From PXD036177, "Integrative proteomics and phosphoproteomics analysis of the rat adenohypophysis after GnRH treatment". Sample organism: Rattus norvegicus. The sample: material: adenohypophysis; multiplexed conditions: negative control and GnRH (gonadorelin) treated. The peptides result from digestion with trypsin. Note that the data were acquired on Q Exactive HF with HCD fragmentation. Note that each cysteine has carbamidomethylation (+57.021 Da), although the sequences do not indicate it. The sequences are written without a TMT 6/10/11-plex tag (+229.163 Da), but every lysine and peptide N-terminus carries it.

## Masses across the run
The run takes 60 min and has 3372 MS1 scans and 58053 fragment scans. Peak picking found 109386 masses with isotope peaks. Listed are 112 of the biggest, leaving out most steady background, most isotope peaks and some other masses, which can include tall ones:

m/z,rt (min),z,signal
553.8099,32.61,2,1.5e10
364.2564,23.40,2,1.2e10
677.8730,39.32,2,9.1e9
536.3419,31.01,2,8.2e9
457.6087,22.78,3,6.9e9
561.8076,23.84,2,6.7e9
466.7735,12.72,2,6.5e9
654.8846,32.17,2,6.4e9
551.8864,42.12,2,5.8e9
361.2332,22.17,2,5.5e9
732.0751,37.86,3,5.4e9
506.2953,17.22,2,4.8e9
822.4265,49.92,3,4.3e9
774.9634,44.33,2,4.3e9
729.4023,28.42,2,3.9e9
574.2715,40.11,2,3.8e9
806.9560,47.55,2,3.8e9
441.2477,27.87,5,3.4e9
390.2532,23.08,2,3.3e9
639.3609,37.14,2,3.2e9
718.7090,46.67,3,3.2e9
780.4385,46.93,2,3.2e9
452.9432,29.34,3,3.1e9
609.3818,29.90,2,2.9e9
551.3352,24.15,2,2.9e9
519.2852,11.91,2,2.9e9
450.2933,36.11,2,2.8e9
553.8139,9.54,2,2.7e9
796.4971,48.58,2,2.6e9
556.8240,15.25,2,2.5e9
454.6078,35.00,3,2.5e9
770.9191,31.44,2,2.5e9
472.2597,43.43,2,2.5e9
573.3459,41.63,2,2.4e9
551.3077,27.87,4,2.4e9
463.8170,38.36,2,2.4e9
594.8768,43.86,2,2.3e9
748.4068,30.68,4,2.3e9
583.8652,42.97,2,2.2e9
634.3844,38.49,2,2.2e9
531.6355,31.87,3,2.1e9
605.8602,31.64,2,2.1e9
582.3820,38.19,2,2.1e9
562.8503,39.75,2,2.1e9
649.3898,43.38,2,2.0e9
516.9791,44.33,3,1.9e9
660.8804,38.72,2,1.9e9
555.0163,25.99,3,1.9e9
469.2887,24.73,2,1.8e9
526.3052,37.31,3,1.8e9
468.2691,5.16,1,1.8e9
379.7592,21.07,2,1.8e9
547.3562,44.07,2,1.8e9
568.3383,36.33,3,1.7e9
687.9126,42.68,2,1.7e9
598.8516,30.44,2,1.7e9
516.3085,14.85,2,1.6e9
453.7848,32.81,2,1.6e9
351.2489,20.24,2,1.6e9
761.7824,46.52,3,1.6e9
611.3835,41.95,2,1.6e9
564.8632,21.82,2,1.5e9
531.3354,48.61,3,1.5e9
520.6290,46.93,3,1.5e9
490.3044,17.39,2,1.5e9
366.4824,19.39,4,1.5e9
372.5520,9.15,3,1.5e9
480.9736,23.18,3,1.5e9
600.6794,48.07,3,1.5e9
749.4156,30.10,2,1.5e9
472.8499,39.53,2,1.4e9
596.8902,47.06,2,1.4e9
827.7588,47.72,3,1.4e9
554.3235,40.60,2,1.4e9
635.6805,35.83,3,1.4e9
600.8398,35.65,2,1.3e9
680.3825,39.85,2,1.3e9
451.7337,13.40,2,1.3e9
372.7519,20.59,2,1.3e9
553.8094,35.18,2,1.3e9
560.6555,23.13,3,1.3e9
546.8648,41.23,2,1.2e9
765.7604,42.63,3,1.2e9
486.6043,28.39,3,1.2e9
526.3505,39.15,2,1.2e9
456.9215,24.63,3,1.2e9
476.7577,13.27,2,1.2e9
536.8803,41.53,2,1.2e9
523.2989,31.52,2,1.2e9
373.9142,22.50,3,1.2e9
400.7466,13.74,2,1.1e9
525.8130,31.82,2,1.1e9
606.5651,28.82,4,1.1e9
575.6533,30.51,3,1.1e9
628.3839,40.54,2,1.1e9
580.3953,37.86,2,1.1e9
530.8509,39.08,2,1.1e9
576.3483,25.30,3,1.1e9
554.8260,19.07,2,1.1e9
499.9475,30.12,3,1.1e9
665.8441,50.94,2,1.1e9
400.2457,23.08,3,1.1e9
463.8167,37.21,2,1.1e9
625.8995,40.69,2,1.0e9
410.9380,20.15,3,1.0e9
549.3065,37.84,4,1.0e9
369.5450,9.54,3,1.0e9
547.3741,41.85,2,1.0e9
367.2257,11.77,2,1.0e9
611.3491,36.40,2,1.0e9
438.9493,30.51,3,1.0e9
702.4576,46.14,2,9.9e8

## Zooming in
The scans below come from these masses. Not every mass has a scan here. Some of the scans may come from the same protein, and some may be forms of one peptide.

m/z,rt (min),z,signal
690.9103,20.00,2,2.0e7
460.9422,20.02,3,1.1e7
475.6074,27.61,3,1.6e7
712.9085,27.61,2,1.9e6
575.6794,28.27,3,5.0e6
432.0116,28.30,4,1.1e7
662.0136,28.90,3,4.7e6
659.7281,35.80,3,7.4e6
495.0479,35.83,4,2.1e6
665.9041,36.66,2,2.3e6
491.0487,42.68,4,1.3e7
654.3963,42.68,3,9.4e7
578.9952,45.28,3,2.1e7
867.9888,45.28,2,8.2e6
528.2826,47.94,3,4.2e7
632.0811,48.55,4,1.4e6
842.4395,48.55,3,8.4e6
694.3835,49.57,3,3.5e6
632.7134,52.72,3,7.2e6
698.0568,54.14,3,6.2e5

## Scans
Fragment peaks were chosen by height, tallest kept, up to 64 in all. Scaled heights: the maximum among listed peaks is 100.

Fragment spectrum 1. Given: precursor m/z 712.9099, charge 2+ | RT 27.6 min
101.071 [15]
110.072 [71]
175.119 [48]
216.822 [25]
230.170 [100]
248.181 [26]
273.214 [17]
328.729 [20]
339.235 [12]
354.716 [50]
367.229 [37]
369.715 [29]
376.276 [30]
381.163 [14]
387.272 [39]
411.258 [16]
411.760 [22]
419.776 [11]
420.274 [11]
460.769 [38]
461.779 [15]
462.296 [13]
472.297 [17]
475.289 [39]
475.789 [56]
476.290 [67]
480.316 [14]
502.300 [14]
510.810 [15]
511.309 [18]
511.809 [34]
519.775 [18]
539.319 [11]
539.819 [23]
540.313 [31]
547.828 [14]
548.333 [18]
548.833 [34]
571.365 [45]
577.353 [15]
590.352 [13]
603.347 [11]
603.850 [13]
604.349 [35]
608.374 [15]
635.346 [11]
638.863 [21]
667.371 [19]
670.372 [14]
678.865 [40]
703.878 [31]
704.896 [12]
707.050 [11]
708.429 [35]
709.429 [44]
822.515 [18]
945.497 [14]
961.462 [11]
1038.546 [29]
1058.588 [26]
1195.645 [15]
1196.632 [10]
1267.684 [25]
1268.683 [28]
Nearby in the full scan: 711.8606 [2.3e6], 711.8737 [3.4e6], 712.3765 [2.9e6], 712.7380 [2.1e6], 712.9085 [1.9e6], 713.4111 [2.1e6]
Annotation:
* 175.119 = y1 +R
* 387.272 = y3 +VI
* 502.300 = y4 +D
* 945.497 = y8
* 1058.588 = y9 +L
* 367.229 = b1 +H
* 480.316 = b2 +L
* 608.374 = b3 +Q
* 1038.546 = b7
* 519.775 = b7²⁺
* 339.235 = a1
* 101.071 = Q immonium
* 110.072 = H immonium
* 230.170 = tag ion
Interpretation: HLQVSEDVIR
Estimated confidence: near certain, 99%
Protein: Rab3 GTPase-activating protein non-catalytic subunit (Rab3gap2, Q5U1Z0)

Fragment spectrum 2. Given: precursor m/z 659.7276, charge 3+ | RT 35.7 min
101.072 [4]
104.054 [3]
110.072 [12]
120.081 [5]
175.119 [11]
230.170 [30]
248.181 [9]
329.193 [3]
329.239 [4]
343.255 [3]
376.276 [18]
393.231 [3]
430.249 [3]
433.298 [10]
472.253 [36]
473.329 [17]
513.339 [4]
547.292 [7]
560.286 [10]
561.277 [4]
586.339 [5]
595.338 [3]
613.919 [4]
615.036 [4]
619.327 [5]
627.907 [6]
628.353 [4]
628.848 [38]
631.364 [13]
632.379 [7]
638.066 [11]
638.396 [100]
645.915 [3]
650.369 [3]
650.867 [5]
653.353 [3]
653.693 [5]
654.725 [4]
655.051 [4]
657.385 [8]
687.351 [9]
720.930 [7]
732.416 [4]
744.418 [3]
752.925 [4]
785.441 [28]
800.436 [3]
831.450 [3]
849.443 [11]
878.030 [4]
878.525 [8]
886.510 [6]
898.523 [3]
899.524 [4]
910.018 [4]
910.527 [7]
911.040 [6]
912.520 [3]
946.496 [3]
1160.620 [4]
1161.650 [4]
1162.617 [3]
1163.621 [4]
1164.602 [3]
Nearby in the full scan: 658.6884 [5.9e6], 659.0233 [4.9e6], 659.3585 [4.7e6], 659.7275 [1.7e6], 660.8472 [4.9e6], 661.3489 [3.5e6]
Annotation:
* 376.276 = y1 +K
* 473.329 = y2 +P
* 645.915 = y7²⁺
* 430.249 = b2 +AE
* 687.351 = b5 +AAD
* 800.436 = b6 +L
* 752.925 = b10²⁺
* 613.919 = y7-CH4SO²⁺
* 744.418 = b10-NH3²⁺
* 638.396 = precursor-CH4SO³⁺
* 104.054 = M immonium
* 230.170 = tag ion
Interpretation: AEAADLM[Oxidation]SLKPK
Estimated confidence: very likely, 90%
Protein: Peroxiredoxin-like 2A (Prxl2a, Q6AXX6)
Further peaks fit a co-eluting peptide: QDLAQLMNSSGSHK/3 at m/z 658.69, with b3 586.339, y4 657.385, b5 785.441, y6 831.450, b6 898.523

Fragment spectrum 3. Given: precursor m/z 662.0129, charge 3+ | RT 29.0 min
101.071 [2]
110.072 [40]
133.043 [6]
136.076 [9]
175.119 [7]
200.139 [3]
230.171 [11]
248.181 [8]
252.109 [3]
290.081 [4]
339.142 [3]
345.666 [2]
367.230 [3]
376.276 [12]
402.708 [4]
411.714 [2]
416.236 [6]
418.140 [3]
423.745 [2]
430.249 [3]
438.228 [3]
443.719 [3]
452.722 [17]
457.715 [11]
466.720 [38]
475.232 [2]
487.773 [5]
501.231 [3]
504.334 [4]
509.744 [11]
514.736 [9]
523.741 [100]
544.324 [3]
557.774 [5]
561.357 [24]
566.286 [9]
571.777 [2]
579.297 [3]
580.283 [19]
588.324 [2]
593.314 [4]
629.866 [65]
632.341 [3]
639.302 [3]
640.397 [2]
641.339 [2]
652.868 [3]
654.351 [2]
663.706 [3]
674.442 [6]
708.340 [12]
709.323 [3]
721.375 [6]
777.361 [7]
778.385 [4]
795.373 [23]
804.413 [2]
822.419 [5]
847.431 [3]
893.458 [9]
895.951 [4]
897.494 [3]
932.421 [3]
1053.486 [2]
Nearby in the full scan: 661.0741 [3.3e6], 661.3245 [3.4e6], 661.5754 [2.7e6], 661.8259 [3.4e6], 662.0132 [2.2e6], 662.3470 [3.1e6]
Annotation:
* 376.276 = y1 +K
* 504.334 = y2 +Q
* 561.357 = y3 +G
* 674.442 = y4 +L
* 430.249 = b2 +AE
* 593.314 = b3 +Y
* 721.375 = b4 +Q
* 822.419 = b5 +T
* 893.458 = b6 +A
* 1053.486 = b7 +C
* 544.324 = y3-NH3
* 804.413 = b5-H2O
* 101.071 = Q immonium
* 133.043 = C(cam) immonium
* 136.076 = Y immonium
* 230.171 = tag ion
Interpretation: AEYQTACEQLGQK
Estimated confidence: near certain, 99%
Protein: Extracellular sulfatase (Sulf2, A0A8I6A3G4)

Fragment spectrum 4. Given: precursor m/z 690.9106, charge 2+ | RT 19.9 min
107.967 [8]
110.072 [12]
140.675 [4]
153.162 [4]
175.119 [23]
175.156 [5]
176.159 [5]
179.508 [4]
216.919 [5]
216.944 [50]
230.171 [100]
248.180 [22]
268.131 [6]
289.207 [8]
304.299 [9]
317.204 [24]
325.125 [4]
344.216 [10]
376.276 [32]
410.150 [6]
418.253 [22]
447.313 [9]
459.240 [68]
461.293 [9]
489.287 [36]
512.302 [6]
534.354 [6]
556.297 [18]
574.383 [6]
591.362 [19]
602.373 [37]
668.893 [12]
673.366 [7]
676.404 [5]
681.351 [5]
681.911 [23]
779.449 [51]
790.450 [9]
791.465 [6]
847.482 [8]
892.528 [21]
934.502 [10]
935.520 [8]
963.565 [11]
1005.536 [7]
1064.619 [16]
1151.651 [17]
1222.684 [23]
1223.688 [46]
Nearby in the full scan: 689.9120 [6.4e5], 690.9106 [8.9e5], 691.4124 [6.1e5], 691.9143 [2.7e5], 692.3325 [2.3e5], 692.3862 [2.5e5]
Annotation:
* 376.276 = y1 +K
* 447.313 = y2 +A
* 534.354 = y3 +S
* 591.362 = y4 +G
* 779.449 = y6 +ST
* 892.528 = y7 +I
* 963.565 = y8 +A
* 1064.619 = y9 +T
* 317.204 = b1 +S
* 418.253 = b2 +T
* 489.287 = b3 +A
* 602.373 = b4 +I
* 790.450 = b6 +ST
* 847.482 = b7 +G
* 934.502 = b8 +S
* 1005.536 = b9 +A
* 289.207 = a1
* 461.293 = a3
* 681.911 = precursor-H2O²⁺
* 230.171 = tag ion
Interpretation: STAISTGSAK
Estimated confidence: near certain, 99%
Protein: RALY heterogeneous nuclear ribonucleoprotein (Raly, E9PTI6)

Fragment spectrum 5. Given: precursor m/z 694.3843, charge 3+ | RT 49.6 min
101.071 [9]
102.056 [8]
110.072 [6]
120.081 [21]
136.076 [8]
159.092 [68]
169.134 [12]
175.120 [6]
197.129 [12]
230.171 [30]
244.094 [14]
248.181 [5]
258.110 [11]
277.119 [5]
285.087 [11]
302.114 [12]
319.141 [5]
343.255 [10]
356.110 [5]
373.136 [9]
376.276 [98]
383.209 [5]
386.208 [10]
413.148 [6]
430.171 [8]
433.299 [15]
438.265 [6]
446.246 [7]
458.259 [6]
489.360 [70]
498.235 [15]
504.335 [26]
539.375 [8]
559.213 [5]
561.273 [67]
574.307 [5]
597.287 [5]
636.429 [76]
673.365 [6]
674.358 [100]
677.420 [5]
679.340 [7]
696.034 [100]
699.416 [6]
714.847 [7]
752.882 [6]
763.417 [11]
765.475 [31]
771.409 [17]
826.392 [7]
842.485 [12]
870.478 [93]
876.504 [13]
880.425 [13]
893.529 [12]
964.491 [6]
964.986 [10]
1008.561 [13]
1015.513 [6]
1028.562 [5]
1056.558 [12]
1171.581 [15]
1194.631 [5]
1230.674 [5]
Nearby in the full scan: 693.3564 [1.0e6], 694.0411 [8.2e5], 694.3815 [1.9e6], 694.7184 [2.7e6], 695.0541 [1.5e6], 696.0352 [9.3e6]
Annotation: -
Interpretation: none found

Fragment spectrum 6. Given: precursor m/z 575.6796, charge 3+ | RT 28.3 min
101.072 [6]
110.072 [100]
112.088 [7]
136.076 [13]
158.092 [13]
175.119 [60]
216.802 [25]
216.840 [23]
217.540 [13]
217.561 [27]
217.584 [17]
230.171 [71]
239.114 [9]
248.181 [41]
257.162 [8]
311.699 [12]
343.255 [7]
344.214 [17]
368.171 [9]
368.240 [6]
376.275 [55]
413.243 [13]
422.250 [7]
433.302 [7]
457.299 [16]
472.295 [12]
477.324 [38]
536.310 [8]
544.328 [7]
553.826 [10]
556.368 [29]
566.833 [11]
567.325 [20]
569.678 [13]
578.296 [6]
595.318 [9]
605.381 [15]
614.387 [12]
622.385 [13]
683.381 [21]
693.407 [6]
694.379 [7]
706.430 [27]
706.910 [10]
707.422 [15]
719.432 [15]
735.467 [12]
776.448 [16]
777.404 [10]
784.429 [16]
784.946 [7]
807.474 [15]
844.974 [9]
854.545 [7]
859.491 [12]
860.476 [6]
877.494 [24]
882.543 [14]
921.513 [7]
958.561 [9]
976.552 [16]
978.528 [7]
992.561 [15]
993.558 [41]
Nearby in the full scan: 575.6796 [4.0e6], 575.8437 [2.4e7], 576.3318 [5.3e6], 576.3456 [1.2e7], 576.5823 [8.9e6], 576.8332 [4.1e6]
Annotation:
* 376.275 = y1 +K
* 477.324 = y2 +T
* 605.381 = y3 +Q
* 706.430 = y4 +T
* 422.250 = y5²⁺ +H
* 343.255 = b1 +L
* 622.385 = b4 +AHA
* 311.699 = b4²⁺
* 735.467 = b5 +L
* 368.240 = b5²⁺
* 882.543 = b6 +F
* 413.243 = y5-H2O²⁺
* 683.381 = y10-NH3²⁺
* 854.545 = a6
* 569.678 = precursor-H2O³⁺
* 101.072 = Q immonium
* 110.072 = H immonium
* 230.171 = tag ion
Interpretation: LAHALFHTQTK
Estimated confidence: near certain, 99%
Protein: Rab3 GTPase-activating protein non-catalytic subunit (Rab3gap2, Q5U1Z0)

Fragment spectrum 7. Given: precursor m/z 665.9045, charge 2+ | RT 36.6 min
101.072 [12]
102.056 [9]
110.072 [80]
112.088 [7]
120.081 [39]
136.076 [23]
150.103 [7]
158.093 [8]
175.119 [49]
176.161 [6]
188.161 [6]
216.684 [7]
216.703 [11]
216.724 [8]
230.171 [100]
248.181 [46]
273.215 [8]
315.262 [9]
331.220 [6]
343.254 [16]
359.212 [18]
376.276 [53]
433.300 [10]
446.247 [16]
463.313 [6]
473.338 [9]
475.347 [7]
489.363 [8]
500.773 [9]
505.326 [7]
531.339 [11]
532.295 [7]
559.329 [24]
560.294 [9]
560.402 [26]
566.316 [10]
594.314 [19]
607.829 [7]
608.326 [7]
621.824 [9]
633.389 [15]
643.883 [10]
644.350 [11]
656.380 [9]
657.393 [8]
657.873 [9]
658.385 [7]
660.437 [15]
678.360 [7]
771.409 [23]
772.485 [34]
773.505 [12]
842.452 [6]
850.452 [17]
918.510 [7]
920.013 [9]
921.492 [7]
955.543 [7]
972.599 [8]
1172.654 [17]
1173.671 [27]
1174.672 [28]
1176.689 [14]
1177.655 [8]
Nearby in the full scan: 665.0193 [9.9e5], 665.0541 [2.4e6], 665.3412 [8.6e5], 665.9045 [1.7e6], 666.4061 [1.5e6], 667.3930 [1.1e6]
Annotation:
* 376.276 = y1 +K
* 489.363 = y2 +L
* 560.402 = y3 +A
* 772.485 = y5 +PD
* 972.599 = y7 +SL
* 359.212 = b1 +E
* 446.247 = b2 +S
* 559.329 = b3 +L
* 656.380 = b4 +P
* 771.409 = b5 +D
* 842.452 = b6 +A
* 955.543 = b7 +L
* 658.385 = y4-NH3
* 331.220 = a1
* 531.339 = a3
* 657.393 = precursor-NH3²⁺
* 102.056 = E immonium
* 230.171 = tag ion
Interpretation: ESLPDALK
Estimated confidence: near certain, 99%
Protein: Zinc finger homeobox 3 (Zfhx3, A0ABK0L407)

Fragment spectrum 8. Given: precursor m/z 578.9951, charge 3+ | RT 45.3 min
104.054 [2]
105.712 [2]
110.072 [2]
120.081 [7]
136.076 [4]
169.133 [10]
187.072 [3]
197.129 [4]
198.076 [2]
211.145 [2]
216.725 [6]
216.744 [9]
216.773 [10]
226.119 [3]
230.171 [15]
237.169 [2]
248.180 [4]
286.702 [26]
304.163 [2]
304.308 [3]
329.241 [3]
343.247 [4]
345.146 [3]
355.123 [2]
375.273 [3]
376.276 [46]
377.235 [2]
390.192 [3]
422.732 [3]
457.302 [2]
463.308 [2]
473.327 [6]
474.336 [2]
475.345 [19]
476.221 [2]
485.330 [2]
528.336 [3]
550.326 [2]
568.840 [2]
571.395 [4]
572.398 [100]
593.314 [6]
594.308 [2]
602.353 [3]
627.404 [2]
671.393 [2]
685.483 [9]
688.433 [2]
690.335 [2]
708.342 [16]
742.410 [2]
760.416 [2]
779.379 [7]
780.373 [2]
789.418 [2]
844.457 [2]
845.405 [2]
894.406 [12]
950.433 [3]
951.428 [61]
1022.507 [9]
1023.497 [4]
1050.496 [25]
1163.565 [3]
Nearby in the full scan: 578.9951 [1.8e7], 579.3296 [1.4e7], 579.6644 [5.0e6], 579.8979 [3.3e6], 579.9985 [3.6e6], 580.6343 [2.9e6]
Annotation:
* 376.276 = y1 +K
* 475.345 = y2 +V
* 572.398 = y3 +P
* 286.702 = y3²⁺
* 685.483 = y4 +L
* 343.247 = y4²⁺
* 377.235 = b1 +F
* 593.314 = b3 +SE
* 708.342 = b4 +D
* 779.379 = b5 +A
* 894.406 = b6 +D
* 951.428 = b7 +G
* 1050.496 = b8 +V
* 690.335 = b4-H2O
* 1022.507 = a8
* 169.133 = int PV-CO
* 187.072 = int DA
* 197.129 = int PV
* 211.145 = int LP
* 120.081 = F immonium
* 230.171 = tag ion
Interpretation: FSEDADGVLPVK
Estimated confidence: near certain, 99%
Protein: Rab3 GTPase-activating protein non-catalytic subunit (Rab3gap2, Q5U1Z0)

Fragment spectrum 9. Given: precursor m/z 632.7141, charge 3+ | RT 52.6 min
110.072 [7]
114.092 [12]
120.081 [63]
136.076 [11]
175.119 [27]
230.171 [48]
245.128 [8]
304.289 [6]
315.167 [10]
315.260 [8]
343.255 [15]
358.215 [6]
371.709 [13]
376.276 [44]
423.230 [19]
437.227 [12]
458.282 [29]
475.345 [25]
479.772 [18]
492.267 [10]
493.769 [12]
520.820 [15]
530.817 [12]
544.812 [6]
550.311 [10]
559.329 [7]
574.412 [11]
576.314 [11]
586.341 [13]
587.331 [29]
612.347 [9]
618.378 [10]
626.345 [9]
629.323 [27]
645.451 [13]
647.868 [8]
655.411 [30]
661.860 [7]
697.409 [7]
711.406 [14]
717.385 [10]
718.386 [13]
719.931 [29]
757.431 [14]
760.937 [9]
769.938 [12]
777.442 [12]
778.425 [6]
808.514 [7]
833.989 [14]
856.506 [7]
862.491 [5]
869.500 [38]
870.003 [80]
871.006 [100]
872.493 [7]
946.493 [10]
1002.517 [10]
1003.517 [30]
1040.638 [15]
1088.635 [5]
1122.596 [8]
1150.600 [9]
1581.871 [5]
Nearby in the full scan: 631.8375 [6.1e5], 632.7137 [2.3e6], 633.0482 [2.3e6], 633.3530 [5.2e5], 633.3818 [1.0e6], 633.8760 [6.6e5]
Annotation: -
Interpretation: unknown

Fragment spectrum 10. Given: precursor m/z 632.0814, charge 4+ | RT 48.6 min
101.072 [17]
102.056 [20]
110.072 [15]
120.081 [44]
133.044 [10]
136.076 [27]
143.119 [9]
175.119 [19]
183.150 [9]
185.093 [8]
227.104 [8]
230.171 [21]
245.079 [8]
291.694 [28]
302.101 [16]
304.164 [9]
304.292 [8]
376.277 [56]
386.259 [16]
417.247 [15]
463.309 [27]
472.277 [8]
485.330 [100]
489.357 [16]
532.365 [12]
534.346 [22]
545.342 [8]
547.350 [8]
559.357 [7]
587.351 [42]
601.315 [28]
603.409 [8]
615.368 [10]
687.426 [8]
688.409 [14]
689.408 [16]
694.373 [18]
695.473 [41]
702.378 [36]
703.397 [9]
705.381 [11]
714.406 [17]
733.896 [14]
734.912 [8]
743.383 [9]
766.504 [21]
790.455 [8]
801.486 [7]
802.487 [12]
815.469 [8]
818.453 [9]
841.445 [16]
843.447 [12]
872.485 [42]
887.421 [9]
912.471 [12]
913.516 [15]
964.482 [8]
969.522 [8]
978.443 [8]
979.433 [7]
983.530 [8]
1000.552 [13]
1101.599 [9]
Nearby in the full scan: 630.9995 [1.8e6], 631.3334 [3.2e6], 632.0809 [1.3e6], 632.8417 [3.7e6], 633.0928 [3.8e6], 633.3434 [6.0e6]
Annotation:
* 376.277 = y1 +K
* 463.309 = y2 +S
* 534.346 = y3 +A
* 694.373 = y4 +C
* 841.445 = y5 +F
* 472.277 = b2 +NQ
* 601.315 = b3 +E
* 714.406 = b4 +L
* 843.447 = b5 +E
* 912.471 = b6-H2O
* 302.101 = int DEG
* 101.072 = Q immonium
* 102.056 = E immonium
* 120.081 = F immonium
* 133.044 = C(cam) immonium
* 230.171 = tag ion
Interpretation: NQELESVDEGLLQFCASK
Estimated confidence: near certain, 99%
Protein: Rab3 GTPase-activating protein non-catalytic subunit (Rab3gap2, Q5U1Z0)
Further peaks fit a co-eluting peptide: GVVPLAGTDGETTTQGLDGLLER/4 at m/z 632.84, with y1 175.119, y2 304.164, b2 386.259, y3 417.247, b3 485.330, y5 587.351, y6 702.378, b6 766.504, y7 815.469, y8 872.485, y10 1101.599

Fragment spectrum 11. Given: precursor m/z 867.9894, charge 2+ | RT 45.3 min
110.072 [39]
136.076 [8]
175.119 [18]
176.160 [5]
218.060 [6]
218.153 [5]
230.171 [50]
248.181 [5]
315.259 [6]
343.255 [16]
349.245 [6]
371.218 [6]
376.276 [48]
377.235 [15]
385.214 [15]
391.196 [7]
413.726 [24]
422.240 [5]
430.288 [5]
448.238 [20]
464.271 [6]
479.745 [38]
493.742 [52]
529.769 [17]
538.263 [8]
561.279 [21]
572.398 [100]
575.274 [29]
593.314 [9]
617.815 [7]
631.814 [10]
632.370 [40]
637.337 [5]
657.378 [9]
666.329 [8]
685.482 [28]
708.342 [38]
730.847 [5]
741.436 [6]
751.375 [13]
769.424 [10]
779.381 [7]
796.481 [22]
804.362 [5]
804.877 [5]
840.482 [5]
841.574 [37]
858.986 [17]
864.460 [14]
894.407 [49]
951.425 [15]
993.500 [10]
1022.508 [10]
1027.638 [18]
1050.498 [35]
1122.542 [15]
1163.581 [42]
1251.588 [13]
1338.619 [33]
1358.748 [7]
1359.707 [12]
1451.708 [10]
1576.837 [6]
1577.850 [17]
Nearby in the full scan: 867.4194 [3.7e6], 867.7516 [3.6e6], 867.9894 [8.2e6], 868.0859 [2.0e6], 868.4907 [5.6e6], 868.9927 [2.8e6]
The same neutral mass as scan 8, at another charge and at about the same time. Recurring here: scan 8's b4, b5, b6, b7, b8, y1, y3 and y4.
Annotation:
* 376.276 = y1 +K
* 572.398 = y3 +PV
* 685.482 = y4 +L
* 841.574 = y6 +GV
* 1027.638 = y8 +AD
* 1358.748 = y11 +SED
* 377.235 = b1 +F
* 464.271 = b2 +S
* 593.314 = b3 +E
* 708.342 = b4 +D
* 779.381 = b5 +A
* 894.407 = b6 +D
* 951.425 = b7 +G
* 1050.498 = b8 +V
* 1163.581 = b9 +L
* 1359.707 = b11 +PV
* 349.245 = a1
* 1022.508 = a8
* 858.986 = precursor-H2O²⁺
* 230.171 = tag ion
Interpretation: FSEDADGVLPVK
Estimated confidence: near certain, 99%
Protein: Rab3 GTPase-activating protein non-catalytic subunit (Rab3gap2, Q5U1Z0)

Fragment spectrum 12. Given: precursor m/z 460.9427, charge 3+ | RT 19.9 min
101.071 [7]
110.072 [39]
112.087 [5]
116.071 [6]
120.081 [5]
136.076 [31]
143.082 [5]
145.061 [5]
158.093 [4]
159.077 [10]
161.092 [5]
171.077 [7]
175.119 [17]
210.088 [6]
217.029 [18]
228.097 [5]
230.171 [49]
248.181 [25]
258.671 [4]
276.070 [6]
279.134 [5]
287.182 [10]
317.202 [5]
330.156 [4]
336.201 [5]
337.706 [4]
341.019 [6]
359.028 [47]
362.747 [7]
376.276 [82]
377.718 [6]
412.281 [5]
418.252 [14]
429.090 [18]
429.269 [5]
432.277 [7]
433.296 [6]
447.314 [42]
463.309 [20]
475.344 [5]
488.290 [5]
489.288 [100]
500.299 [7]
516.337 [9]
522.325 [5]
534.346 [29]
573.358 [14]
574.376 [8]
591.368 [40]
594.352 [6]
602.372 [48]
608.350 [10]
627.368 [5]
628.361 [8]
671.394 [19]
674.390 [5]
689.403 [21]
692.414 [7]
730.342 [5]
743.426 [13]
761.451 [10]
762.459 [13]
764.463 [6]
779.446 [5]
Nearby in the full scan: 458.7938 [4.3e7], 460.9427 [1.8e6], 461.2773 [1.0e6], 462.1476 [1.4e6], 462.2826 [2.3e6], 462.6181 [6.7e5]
The same neutral mass as scan 4, at another charge and at about the same time. The peaks in common include scan 4's b2, b3, b4, y1, y2, y3, y4 and y6.
Annotation:
* 376.276 = y1 +K
* 447.314 = y2 +A
* 534.346 = y3 +S
* 591.368 = y4 +G
* 692.414 = y5 +T
* 779.446 = y6 +S
* 317.202 = b1 +S
* 418.252 = b2 +T
* 489.288 = b3 +A
* 602.372 = b4 +I
* 689.403 = b5 +S
* 516.337 = y3-H2O
* 258.671 = y3-H2O²⁺
* 573.358 = y4-H2O
* 287.182 = y4-H2O²⁺
* 337.706 = y5-H2O²⁺
* 671.394 = b5-H2O
* 574.376 = a4
* 145.061 = int GS
* 159.077 = int TG
* 230.171 = tag ion
Interpretation: STAISTGSAK
Estimated confidence: near certain, 99%
Protein: RALY heterogeneous nuclear ribonucleoprotein (Raly, E9PTI6)

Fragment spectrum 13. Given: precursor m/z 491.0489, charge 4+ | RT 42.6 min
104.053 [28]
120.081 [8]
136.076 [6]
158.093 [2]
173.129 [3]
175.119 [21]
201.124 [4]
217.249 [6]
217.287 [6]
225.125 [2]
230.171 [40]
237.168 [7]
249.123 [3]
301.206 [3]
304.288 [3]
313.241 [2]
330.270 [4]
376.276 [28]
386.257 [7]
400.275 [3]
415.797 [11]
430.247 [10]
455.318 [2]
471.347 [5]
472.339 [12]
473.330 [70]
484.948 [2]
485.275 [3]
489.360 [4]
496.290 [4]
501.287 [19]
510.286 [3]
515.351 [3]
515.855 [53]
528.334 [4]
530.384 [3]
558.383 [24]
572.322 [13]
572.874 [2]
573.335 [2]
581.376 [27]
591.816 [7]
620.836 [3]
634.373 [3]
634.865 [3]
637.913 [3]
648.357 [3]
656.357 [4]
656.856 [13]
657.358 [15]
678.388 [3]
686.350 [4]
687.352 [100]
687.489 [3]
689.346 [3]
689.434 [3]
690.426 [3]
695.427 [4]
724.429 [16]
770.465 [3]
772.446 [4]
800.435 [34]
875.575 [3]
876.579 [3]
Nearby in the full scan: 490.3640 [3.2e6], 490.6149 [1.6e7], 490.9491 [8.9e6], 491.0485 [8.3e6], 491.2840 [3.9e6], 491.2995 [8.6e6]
Compared with scan 2, the neutral mass is about 15.99 Da lighter. Shared peaks include that scan's b2, b5, b6, y1 and y2. Shifted by that mass, divided by the ion's charge: scan 2's y7²⁺ to 637.913.
Annotation:
* 376.276 = y1 +K
* 473.330 = y2 +P
* 237.168 = y2²⁺
* 415.797 = y3²⁺ +K
* 472.339 = y4²⁺ +L
* 515.855 = y5²⁺ +S
* 581.376 = y6²⁺ +M
* 637.913 = y7²⁺ +L
* 695.427 = y8²⁺ +D
* 301.206 = b1 +A
* 430.247 = b2 +E
* 501.287 = b3 +A
* 572.322 = b4 +A
* 687.352 = b5 +D
* 800.435 = b6 +L
* 455.318 = y2-H2O
* 772.446 = a6
* 173.129 = int SL-CO
* 201.124 = int SL
* 471.347 = int LK
* 558.383 = int SLK
* 104.053 = M immonium
* 230.171 = tag ion
Interpretation: AEAADLMSLKPK
Estimated confidence: near certain, 99%
Protein: Peroxiredoxin-like 2A (Prxl2a, Q6AXX6)

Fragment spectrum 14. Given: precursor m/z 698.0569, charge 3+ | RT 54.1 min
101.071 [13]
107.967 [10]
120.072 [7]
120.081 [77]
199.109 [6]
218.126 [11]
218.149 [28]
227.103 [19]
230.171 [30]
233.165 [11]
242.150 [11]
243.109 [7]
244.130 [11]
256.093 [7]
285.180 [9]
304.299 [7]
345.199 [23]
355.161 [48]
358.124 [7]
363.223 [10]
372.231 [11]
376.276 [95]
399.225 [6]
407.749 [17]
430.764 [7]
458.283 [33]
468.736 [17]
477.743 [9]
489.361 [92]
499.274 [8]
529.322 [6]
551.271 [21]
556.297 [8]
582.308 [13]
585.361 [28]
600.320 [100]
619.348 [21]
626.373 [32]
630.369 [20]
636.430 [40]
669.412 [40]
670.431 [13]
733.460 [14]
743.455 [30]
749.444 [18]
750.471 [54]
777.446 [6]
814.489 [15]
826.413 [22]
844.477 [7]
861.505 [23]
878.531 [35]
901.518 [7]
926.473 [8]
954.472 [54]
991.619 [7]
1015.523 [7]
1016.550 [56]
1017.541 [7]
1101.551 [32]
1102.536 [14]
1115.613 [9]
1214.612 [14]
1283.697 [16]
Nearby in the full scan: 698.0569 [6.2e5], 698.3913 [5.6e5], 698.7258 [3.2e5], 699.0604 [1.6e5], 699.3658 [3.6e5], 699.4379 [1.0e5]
Annotation:
* 376.276 = y1 +K
* 489.361 = y2 +L
* 636.430 = y3 +F
* 750.471 = y4 +N
* 878.531 = y5 +Q
* 991.619 = y6 +L
* 345.199 = b1 +D
* 499.274 = b3 +PG
* 600.320 = b4 +T
* 826.413 = b6 +PE
* 954.472 = b7 +Q
* 1101.551 = b8 +F
* 1214.612 = b9 +L
* 861.505 = y5-NH3
* 582.308 = b4-H2O
* 199.109 = int TP
* 227.103 = int PE
* 242.150 = int LQ
* 243.109 = int QN
* 355.161 = int PEQ
* 101.071 = Q immonium
* 120.081 = F immonium
* 230.171 = tag ion
Interpretation: DPGTPEQFLQNFLK
Estimated confidence: near certain, 99%
Protein: Sulfotransferase 2B1 (Sult2b1, Q29YR5)

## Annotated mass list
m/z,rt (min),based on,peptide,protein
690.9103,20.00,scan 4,STAISTGSAK,Raly
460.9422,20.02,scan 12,STAISTGSAK,Raly
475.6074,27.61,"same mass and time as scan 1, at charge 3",HLQVSEDVIR,Rab3gap2
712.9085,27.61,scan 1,HLQVSEDVIR,Rab3gap2
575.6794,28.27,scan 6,LAHALFHTQTK,Rab3gap2
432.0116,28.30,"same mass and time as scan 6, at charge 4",LAHALFHTQTK,Rab3gap2
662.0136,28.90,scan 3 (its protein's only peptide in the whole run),AEYQTACEQLGQK,Sulf2 (rests on one peptide)
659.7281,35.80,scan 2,AEAADLM[Oxidation]SLKPK,Prxl2a
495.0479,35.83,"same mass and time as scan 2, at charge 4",AEAADLM[Oxidation]SLKPK,Prxl2a
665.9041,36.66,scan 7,ESLPDALK,Zfhx3
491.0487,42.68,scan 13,AEAADLMSLKPK,Prxl2a
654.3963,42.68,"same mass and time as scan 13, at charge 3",AEAADLMSLKPK,Prxl2a
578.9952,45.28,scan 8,FSEDADGVLPVK,Rab3gap2
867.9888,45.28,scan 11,FSEDADGVLPVK,Rab3gap2
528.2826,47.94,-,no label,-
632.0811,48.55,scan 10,NQELESVDEGLLQFCASK,Rab3gap2
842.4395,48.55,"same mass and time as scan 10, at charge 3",NQELESVDEGLLQFCASK,Rab3gap2
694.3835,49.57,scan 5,no label,-
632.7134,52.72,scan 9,no label,-
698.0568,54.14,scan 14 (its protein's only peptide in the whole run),DPGTPEQFLQNFLK,Sult2b1 (rests on one peptide)

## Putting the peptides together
- Scans 1, 6, 8, 10 and 11: 4 peptides of Rab3 GTPase-activating protein non-catalytic subunit (Rab3gap2, Q5U1Z0). These scans cover residues 620-637, 698-709, 1257-1266 and 1307-1317 of its 1386 residues.